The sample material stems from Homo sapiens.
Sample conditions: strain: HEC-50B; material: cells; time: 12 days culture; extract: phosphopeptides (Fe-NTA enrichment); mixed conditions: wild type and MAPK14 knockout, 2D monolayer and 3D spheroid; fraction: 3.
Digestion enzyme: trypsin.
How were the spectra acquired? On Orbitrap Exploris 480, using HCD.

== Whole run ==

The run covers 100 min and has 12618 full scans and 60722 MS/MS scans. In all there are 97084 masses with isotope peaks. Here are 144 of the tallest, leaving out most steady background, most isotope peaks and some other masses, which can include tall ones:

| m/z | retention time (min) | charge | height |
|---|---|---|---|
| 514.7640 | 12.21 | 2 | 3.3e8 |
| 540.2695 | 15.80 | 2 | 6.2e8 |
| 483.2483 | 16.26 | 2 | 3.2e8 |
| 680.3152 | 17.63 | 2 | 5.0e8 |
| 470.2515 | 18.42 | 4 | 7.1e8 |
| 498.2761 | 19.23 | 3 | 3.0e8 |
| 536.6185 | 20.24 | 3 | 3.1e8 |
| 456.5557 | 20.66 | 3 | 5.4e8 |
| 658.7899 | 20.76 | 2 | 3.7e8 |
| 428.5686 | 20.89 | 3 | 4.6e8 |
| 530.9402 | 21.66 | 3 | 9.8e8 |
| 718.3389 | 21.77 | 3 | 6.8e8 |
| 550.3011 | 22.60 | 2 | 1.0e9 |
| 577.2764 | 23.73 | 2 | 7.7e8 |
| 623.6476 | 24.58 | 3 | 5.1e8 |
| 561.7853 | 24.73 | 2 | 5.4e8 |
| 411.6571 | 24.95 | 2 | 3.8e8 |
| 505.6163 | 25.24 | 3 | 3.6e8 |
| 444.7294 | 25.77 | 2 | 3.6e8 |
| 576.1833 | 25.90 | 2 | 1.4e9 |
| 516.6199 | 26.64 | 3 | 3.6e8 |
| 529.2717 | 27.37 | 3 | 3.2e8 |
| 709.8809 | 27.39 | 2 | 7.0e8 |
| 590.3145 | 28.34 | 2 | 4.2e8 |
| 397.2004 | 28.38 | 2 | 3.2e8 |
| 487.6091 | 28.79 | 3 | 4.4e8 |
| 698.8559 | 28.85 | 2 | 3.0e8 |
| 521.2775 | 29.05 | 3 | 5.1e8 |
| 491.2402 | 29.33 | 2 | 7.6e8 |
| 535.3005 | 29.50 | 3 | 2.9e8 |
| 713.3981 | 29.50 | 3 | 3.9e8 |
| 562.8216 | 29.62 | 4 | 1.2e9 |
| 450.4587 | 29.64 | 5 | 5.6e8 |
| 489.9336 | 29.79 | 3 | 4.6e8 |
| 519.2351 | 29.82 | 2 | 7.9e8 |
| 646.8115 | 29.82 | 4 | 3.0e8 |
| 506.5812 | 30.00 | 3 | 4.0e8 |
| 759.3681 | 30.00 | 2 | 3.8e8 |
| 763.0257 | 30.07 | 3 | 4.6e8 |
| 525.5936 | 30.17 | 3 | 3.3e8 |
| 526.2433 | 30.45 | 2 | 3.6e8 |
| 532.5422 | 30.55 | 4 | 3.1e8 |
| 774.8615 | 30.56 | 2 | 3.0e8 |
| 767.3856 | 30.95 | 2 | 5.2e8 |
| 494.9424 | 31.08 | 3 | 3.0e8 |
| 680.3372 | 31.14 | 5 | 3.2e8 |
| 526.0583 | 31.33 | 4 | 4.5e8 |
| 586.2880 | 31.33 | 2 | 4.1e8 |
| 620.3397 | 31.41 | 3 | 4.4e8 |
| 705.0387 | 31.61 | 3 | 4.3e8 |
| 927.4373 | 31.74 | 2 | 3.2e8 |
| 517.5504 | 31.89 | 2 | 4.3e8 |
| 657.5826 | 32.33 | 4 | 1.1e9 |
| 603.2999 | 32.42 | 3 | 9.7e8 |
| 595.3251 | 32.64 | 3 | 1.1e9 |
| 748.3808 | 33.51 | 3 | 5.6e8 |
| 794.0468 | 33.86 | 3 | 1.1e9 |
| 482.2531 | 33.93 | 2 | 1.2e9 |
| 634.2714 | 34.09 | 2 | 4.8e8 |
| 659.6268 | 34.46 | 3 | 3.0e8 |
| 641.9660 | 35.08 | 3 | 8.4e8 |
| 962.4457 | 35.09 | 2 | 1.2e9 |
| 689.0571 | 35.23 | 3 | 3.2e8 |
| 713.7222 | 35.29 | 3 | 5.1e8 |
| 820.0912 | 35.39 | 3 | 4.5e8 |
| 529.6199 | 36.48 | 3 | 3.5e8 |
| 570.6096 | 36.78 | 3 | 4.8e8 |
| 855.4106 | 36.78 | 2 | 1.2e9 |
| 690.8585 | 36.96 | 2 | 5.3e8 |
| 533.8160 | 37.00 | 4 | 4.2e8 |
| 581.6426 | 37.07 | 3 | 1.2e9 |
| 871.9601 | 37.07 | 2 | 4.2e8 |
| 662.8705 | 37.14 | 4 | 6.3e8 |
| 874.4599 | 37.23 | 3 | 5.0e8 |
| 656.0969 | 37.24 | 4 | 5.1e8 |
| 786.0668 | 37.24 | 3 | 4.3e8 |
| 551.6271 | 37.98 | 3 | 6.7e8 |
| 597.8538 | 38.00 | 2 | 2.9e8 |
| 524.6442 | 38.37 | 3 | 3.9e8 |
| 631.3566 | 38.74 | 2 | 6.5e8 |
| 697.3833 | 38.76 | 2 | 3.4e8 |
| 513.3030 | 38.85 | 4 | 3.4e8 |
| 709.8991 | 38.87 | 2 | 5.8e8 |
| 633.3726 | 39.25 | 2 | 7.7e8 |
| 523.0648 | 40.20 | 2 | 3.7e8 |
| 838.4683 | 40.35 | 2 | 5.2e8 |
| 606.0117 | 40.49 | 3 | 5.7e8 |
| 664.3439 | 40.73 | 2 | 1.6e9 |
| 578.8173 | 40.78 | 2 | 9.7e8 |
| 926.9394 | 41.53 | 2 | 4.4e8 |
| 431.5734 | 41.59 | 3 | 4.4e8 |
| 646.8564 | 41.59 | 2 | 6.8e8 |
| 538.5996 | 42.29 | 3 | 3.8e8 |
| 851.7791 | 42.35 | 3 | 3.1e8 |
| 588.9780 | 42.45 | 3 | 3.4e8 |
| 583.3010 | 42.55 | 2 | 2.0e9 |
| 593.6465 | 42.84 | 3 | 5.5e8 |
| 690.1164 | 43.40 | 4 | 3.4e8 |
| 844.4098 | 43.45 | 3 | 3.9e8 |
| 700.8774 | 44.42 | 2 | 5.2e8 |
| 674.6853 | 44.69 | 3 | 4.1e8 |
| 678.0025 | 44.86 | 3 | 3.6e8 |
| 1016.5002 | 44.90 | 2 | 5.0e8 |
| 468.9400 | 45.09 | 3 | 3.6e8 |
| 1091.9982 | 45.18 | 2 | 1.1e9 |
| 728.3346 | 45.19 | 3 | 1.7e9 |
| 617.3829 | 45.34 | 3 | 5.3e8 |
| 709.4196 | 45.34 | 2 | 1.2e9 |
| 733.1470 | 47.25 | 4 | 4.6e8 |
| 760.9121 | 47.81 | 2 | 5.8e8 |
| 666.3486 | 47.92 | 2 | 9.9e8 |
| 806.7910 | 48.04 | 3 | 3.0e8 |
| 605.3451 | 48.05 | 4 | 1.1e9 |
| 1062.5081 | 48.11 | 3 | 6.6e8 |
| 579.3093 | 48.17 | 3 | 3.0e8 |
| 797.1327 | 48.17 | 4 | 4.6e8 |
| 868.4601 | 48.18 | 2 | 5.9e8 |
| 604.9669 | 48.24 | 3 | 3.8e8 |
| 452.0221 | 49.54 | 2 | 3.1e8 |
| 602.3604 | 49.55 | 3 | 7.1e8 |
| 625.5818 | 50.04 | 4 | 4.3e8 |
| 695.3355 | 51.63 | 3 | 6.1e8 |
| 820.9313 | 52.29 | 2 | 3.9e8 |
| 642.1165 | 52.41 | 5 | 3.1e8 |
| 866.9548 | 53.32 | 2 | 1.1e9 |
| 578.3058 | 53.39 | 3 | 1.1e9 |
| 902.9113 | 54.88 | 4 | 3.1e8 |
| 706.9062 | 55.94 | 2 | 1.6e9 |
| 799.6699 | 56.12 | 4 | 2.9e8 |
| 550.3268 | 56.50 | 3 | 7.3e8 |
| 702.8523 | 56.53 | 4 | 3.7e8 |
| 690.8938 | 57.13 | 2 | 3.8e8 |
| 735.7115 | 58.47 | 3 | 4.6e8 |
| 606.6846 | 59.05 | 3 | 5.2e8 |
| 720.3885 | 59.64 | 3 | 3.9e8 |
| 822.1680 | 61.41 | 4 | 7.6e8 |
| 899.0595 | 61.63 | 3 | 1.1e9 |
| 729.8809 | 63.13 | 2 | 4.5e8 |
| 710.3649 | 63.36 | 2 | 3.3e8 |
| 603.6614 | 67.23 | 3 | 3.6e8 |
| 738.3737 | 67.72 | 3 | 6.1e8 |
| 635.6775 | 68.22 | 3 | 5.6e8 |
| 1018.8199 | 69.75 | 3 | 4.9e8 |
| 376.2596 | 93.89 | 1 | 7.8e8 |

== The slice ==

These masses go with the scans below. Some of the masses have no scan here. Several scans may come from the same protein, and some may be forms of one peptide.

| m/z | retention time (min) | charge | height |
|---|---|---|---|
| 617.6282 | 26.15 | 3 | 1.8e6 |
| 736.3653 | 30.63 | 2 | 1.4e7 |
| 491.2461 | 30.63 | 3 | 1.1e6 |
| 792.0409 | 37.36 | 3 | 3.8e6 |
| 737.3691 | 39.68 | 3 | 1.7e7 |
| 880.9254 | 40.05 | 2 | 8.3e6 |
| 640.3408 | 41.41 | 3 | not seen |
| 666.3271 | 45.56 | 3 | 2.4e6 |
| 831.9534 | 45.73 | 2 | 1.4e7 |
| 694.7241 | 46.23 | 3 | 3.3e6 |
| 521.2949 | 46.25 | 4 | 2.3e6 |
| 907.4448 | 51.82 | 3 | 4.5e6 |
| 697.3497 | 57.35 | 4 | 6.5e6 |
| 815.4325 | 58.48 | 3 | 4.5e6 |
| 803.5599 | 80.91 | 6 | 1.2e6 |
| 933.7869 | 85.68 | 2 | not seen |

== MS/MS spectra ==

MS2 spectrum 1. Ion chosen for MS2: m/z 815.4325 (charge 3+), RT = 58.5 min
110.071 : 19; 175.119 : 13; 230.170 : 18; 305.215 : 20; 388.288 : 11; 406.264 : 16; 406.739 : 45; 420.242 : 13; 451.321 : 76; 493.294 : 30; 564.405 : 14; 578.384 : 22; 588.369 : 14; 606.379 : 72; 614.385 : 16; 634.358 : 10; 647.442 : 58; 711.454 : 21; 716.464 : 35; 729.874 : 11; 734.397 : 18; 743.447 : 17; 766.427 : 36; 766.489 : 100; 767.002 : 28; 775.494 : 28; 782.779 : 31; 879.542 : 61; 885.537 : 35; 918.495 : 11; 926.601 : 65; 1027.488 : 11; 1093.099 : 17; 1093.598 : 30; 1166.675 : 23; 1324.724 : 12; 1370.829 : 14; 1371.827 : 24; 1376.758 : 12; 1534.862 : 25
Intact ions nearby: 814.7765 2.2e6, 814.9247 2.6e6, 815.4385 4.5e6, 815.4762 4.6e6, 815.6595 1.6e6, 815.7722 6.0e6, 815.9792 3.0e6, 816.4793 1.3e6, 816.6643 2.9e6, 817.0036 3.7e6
Match: (+304.21)-GRPAGS(+79.97)PLSASAEPAPLAAAIR
Est. probability: 90%
Source protein: Transcription factor 24 (TCF24, Q7RTU0)
Annotated peaks:
y1	175.119
cleaved tag	305.215
b6-H3PO4 2+	406.739
b11-H3PO4 2+	634.358
y7	711.454
b13-H3PO4 2+	734.397
b5	743.447
p-H3PO4 3+	782.779
y9	879.542
y14	1324.724
y16	1534.862

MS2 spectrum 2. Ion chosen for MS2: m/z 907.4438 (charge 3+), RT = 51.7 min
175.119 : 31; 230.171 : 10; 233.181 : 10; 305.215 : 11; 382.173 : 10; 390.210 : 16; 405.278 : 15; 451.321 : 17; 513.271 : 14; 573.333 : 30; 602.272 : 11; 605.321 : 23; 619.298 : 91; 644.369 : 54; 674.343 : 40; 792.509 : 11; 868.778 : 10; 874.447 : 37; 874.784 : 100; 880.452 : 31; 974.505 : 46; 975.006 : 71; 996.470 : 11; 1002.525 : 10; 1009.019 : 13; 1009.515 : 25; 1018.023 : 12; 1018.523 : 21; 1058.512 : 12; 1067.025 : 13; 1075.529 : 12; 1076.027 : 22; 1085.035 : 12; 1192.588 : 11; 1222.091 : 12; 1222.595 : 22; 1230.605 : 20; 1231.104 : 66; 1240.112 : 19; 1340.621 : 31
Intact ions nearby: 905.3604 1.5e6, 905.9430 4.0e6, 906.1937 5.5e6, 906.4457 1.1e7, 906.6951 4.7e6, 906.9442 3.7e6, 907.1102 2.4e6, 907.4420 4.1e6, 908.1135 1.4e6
Match: (+304.21)-GQDS(+79.97)PLLQRPQHLMDQGQMR with an M+1 precursor
Est. probability: 90%
Source protein: Brefeldin A-inhibited guanine nucleotide-exchange protein 3 (ARFGEF3, Q5TH69)
Annotated peaks:
y1	175.119
cleaved tag	305.215
y5-NH3	602.272
b3	605.321
y5	619.298
b4-H3PO4	674.343
p-H3PO4 3+	874.447
p-H3PO4 3+ iso1	874.784
y16 2+	974.505
y16 2+ iso1	975.006
y17-H3PO4 2+	1009.019
y17-H3PO4 2+ iso1	1009.515
y11	1340.621

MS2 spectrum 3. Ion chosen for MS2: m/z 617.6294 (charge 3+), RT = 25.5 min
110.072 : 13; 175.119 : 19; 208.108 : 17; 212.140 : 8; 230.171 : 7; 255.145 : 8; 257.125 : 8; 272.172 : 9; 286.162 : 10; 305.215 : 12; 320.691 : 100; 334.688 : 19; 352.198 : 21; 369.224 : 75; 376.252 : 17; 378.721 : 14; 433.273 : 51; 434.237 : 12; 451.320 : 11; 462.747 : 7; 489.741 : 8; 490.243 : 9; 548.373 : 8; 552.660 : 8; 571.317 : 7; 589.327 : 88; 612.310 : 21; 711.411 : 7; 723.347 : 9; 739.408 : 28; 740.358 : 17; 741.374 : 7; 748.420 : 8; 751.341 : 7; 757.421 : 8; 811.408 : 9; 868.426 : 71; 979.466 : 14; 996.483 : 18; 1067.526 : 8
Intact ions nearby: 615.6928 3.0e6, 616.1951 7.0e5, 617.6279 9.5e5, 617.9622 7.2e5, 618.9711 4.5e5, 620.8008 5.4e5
Match: (+304.21)-AGSS(+79.97)PAQGAQNEPPR
Est. probability: 80%
Not ruled out: (+304.21)-AGS(+79.97)SPAQGAQNEPPR (15%)
Source protein: Transcription factor 20 (TCF20, Q9UGU0)
Annotated peaks, assuming the first:
y1	175.119
y2-NH3	255.145
AQG internal	257.125
y2	272.172
cleaved tag	305.215
y3-NH3	352.198
y3	369.224
b1	376.252
b2	433.273
y9-H2O 2+	489.741
y9-H2O 2+ iso1	490.243
b4-H3PO4	589.327
y5	612.310
y6-NH3	723.347
b6-H3PO4	757.421
y7	811.408
y8	868.426
y9-NH3	979.466
y9	996.483
y10	1067.526

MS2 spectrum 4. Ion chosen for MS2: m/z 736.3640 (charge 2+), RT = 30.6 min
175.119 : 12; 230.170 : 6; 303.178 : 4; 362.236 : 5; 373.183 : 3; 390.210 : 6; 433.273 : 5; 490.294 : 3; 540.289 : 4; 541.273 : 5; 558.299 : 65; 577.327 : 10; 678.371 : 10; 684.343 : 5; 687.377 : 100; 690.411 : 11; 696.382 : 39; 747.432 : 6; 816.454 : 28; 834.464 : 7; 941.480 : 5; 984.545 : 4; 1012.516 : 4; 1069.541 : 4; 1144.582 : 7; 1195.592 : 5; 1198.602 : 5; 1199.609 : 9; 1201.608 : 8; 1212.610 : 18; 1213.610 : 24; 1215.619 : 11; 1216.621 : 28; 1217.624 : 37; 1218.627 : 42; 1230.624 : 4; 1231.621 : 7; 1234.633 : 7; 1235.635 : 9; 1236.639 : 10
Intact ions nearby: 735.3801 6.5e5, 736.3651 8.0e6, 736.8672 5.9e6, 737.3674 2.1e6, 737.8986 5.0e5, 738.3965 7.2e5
Match: (+304.21)-GAGSLGS(+79.97)PASQR
Est. probability: 99%
Source protein: LIM domain kinase 1 (LIMK1, P53667)
Annotated peaks:
y1	175.119
y2	303.178
b1	362.236
y3-NH3	373.183
y3	390.210
b2	433.273
b3	490.294
y5-H2O	540.289
y5-NH3	541.273
y5	558.299
b4	577.327
y7-H3PO4	684.343
p-H3PO4 2+	687.377
b5	690.411
b6	747.432
b7-H3PO4	816.454
y10-H3PO4	941.480
b9-H3PO4	984.545
y11-H3PO4	1012.516

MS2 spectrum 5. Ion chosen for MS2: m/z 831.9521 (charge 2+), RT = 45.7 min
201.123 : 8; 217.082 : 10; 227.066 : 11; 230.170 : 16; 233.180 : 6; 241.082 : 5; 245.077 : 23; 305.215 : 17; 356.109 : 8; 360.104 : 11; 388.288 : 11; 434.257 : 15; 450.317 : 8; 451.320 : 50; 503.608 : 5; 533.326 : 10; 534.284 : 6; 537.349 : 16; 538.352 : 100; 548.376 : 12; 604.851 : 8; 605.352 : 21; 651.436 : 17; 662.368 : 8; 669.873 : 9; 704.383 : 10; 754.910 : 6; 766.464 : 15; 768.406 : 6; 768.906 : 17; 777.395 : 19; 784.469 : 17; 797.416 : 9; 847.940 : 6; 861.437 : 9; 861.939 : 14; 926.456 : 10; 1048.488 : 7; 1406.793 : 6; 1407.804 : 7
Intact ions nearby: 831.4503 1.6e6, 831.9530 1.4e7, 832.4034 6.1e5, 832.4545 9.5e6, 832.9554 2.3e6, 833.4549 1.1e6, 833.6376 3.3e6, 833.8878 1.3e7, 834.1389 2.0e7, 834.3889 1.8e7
Match: (+304.21)-NDTVTIS(+79.97)PK(+304.21)
Est. probability: 30%
Not ruled out: (+304.21)-NDNDTFTVK(+304.21) with an M+1 precursor (5%); (+304.21)-NDT(+79.97)VTISPK(+304.21) (5%); (+304.21)-NDTVT(+79.97)ISPK(+304.21) (5%)
Source protein: Transcription factor 20 (TCF20, Q9UGU0), if the peptide is right
Annotated peaks, assuming the first:
cleaved tag	305.215
y1	451.320
b2	534.284
y2	548.376

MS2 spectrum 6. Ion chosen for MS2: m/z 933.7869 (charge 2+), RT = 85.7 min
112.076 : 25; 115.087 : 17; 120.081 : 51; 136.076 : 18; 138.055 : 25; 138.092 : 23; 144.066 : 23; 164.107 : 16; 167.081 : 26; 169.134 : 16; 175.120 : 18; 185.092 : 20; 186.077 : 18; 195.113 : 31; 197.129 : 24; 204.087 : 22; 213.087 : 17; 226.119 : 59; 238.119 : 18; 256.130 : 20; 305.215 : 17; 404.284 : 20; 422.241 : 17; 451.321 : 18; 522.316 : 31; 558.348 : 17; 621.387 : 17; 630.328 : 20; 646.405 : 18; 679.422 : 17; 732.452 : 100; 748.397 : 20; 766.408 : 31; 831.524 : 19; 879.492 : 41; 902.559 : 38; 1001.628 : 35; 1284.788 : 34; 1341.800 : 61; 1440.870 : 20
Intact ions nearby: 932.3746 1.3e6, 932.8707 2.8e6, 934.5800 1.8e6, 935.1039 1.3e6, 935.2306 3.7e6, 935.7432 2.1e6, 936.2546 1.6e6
Match: no confident match

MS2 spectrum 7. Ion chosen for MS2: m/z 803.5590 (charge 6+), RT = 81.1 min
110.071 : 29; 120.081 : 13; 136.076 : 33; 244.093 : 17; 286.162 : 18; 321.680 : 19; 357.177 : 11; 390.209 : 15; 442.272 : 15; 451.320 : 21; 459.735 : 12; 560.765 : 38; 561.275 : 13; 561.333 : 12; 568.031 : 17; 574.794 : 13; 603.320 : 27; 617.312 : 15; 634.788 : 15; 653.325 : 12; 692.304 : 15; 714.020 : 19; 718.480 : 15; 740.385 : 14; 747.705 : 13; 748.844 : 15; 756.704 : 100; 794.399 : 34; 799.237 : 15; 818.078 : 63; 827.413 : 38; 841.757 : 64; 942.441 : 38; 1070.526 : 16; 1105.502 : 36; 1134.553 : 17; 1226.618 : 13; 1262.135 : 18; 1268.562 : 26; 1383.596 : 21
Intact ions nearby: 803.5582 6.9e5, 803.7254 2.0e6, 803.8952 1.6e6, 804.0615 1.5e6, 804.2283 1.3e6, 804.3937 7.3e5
Match: (+304.21)-HEAFESDLAAHQDRVEQIAAIAQELNELDYYDSHNVNTR
Est. probability: 99%
Source protein: Alpha-actinin-4 (ACTN4, O43707)
Annotated peaks:
immonium H	110.071
immonium F	120.081
immonium Y	136.076
QD internal	244.093
b2 2+	286.162
b3 2+	321.680
VEQ internal	357.177
y3	390.209
b1	442.272
b5 2+	459.735
b7 2+	560.765
y5	603.320
b8 2+	617.312
y10 2+	634.788
y11 2+	692.304
b16 3+	714.020
y6	740.385
y12 2+	748.844
b17 3+	756.704
b18 3+	794.399
b19 3+	818.078
y7	827.413
b20 3+	841.757
y8	942.441
b16 2+	1070.526
y9	1105.502
b17 2+	1134.553
b19 2+	1226.618
b20 2+	1262.135
y10	1268.562
y11	1383.596

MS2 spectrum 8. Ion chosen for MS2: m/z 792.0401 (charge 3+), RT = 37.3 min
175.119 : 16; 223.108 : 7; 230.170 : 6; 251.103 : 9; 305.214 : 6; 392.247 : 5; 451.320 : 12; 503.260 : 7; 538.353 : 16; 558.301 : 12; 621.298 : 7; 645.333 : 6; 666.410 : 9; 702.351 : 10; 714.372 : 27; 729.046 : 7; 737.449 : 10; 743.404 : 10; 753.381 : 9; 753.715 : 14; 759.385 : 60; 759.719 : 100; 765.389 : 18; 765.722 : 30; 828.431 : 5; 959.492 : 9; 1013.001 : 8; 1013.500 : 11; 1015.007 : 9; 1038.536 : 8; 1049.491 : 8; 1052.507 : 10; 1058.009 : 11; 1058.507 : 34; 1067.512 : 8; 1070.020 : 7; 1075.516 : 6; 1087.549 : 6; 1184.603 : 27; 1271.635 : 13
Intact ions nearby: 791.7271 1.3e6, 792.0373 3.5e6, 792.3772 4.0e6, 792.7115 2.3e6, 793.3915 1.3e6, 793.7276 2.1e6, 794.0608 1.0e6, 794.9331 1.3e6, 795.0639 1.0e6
Match: (+304.21)-SC(+57.02)S(+79.97)IDRSPGAGSLGSPASQR
Est. probability: 95%
Source protein: LIM domain kinase 1 (LIMK1, P53667)
Annotated peaks:
y1	175.119
cleaved tag	305.214
b1	392.247
b6-H3PO4 2+	503.260
y5	558.301
b3-H3PO4	621.298
y6	645.333
y7	702.351
y15 2+	714.372
p-H3PO4 3+	759.385
p-H3PO4 3+ iso1	759.719
y17 2+	828.431
y10	959.492
y11-NH3	1013.500
y12	1087.549
y13	1184.603
y14	1271.635

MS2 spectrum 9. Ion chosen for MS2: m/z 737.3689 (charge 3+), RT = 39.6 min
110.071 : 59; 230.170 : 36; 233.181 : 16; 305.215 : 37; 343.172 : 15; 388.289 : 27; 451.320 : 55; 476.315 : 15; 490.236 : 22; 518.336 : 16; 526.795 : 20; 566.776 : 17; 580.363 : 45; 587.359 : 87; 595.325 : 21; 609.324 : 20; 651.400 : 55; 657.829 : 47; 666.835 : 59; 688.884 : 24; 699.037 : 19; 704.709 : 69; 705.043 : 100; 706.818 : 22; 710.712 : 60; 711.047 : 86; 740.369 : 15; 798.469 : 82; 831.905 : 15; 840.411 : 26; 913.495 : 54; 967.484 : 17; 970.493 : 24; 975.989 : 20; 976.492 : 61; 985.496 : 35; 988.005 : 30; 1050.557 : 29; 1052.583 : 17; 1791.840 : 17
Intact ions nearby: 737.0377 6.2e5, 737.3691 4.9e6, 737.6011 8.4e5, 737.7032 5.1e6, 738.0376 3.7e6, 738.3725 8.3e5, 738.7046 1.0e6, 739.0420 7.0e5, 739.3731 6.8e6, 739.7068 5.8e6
Match: (+304.21)-GRS(+79.97)PSQYHDFAEK(+304.21)
Est. probability: 98%
Source protein: Transcription factor 20 (TCF20, Q9UGU0)
Annotated peaks:
immonium H	110.071
cleaved tag	305.215
b3 2+	343.172
y1	451.320
b6-H2O 2+	490.236
b2	518.336
y2	580.363
b3-H3PO4	587.359
y3	651.400
b9-H3PO4 2+	657.829
p-H3PO4 3+	704.709
p-H3PO4 3+ iso1	705.043
b9 2+	706.818
y4	798.469
y5	913.495
y6	1050.557

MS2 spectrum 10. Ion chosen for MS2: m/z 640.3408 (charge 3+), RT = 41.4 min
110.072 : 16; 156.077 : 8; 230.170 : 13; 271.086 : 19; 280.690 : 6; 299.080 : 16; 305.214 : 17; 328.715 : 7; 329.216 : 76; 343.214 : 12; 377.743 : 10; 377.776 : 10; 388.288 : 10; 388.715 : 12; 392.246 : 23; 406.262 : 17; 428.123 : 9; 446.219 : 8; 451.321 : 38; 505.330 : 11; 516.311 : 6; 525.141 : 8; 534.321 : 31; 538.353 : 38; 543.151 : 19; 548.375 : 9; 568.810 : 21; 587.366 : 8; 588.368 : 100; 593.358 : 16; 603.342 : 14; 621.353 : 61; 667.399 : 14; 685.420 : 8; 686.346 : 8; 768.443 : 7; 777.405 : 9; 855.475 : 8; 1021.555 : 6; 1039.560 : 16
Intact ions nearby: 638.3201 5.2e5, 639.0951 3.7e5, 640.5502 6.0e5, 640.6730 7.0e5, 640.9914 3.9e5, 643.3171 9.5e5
Match: (+304.21)-SLT(+79.97)PPPSSTESK(+304.21)
Est. probability: 99%
Source protein: Transcription factor 20 (TCF20, Q9UGU0)
Annotated peaks:
cleaved tag	305.214
b1	392.246
y1	451.321
b2	505.330
y2	538.353
y8 2+	568.810
b3-H3PO4	588.368
y3	667.399
b4-H3PO4	685.420
b3	686.346
y4	768.443
y5	855.475
y7-H2O	1021.555
y7	1039.560

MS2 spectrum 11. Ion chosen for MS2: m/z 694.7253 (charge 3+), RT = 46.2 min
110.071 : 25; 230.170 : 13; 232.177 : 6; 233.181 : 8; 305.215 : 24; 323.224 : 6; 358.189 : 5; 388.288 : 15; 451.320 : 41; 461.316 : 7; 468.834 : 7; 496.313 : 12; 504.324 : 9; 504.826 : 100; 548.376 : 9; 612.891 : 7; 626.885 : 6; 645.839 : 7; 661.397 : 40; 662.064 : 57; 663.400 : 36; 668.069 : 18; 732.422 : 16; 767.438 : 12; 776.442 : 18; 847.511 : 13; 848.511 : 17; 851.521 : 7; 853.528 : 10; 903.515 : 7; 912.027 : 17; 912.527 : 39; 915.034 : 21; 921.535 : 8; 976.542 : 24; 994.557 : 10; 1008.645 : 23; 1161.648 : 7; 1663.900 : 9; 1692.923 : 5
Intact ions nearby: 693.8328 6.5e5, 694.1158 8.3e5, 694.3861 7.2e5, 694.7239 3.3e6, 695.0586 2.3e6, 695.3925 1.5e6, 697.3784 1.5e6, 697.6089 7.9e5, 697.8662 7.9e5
Match: (+304.21)-RK(+304.21)DPFS(+79.97)PDK(+304.21)
Est. probability: 99%
Source protein: Breast cancer metastasis-suppressor 1-like protein (BRMS1L, Q5PSV4)
Annotated peaks:
cleaved tag	305.215
y1	451.320
b1	461.316
b3-NH3 2+	496.313
b3 2+	504.826
b5 2+	626.885
b6-H3PO4 2+	661.397
p-H3PO4 3+	662.064
y3	663.400
y4-H3PO4	732.422
b8-H3PO4 2+	767.438
y6-H3PO4	976.542
b3	1008.645

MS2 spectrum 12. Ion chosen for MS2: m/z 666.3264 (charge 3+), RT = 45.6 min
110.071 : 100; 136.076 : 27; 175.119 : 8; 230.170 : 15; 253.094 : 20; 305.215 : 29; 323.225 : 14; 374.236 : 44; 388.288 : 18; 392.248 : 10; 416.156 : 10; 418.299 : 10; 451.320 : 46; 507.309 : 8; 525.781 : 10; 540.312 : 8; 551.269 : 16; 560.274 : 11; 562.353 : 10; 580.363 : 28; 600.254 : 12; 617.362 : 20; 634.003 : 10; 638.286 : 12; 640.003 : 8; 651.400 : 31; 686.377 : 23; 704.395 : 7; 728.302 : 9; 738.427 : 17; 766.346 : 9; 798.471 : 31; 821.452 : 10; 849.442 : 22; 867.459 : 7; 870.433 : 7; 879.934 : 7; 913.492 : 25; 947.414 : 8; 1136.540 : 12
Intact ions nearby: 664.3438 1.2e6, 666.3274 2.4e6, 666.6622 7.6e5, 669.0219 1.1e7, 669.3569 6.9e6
Compared with scan 9, the neutral mass is about 213.13 Da lighter. Recurring here: that scan's y1, y2, y3, y4 and y5. Shifted by that mass, divided by the ion's charge: scan 9's b9 2+ to 600.254 (b7 2+ here).
Match: (+304.21)-S(+79.97)PSQYHDFAEK(+304.21)
Est. probability: 95%
Source protein: Transcription factor 20 (TCF20, Q9UGU0)
Annotated peaks:
immonium H	110.071
immonium Y	136.076
HD internal	253.094
cleaved tag	305.215
YHD internal	416.156
y1	451.320
y6 2+	525.781
b7-H3PO4 2+	551.269
y2-H2O	562.353
y2	580.363
b7 2+	600.254
b3-H2O	638.286
y3	651.400
b4-H3PO4	686.377
PSQYHD internal	728.302
b4-H2O	766.346
y4	798.471
b5-H3PO4	849.442
y5	913.492
b5	947.414

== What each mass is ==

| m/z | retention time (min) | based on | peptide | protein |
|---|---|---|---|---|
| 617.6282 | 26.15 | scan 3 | (+304.21)-AGSS(+79.97)PAQGAQNEPPR (site uncertain) | TCF20 |
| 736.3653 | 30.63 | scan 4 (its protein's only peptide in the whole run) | (+304.21)-GAGSLGS(+79.97)PASQR | LIMK1 (rests on one peptide) |
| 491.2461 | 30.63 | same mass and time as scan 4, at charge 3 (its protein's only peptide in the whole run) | (+304.21)-GAGSLGS(+79.97)PASQR | LIMK1 (rests on one peptide) |
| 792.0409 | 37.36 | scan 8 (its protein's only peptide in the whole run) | (+304.21)-SC(+57.02)S(+79.97)IDRSPGAGSLGSPASQR | LIMK1 (rests on one peptide) |
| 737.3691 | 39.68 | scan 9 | (+304.21)-GRS(+79.97)PSQYHDFAEK(+304.21) | TCF20 |
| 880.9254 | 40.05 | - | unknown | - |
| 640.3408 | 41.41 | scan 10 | (+304.21)-SLT(+79.97)PPPSSTESK(+304.21) | TCF20 |
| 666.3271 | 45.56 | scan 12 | (+304.21)-S(+79.97)PSQYHDFAEK(+304.21) | TCF20 |
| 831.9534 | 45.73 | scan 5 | (+304.21)-NDTVTIS(+79.97)PK(+304.21) (only a guess) | TCF20, if the peptide is right |
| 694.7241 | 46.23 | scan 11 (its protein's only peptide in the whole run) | (+304.21)-RK(+304.21)DPFS(+79.97)PDK(+304.21) | BRMS1L (rests on one peptide) |
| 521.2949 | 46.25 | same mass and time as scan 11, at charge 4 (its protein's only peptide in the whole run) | (+304.21)-RK(+304.21)DPFS(+79.97)PDK(+304.21) | BRMS1L (rests on one peptide) |
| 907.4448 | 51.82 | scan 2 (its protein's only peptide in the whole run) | (+304.21)-GQDS(+79.97)PLLQRPQHLMDQGQMR with an M+1 precursor | ARFGEF3 (rests on one peptide) |
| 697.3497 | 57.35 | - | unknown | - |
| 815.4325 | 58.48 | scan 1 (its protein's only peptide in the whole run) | (+304.21)-GRPAGS(+79.97)PLSASAEPAPLAAAIR | TCF24 (rests on one peptide) |
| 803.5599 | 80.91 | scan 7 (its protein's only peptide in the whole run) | (+304.21)-HEAFESDLAAHQDRVEQIAAIAQELNELDYYDSHNVNTR | ACTN4 (rests on one peptide) |
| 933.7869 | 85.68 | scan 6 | unknown | - |

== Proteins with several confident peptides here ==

- Scans 3, 9, 10 and 12: 4 peptides of Transcription factor 20 (TCF20, Q9UGU0). These scans cover residues 556-570, 1003-1015 and 1669-1680 of its 1960 residues. Scan 5 may belong here too.
- Scans 4 and 8: 2 peptides of LIM domain kinase 1 (LIMK1, P53667). These scans cover residues 296-315 of its 647 residues.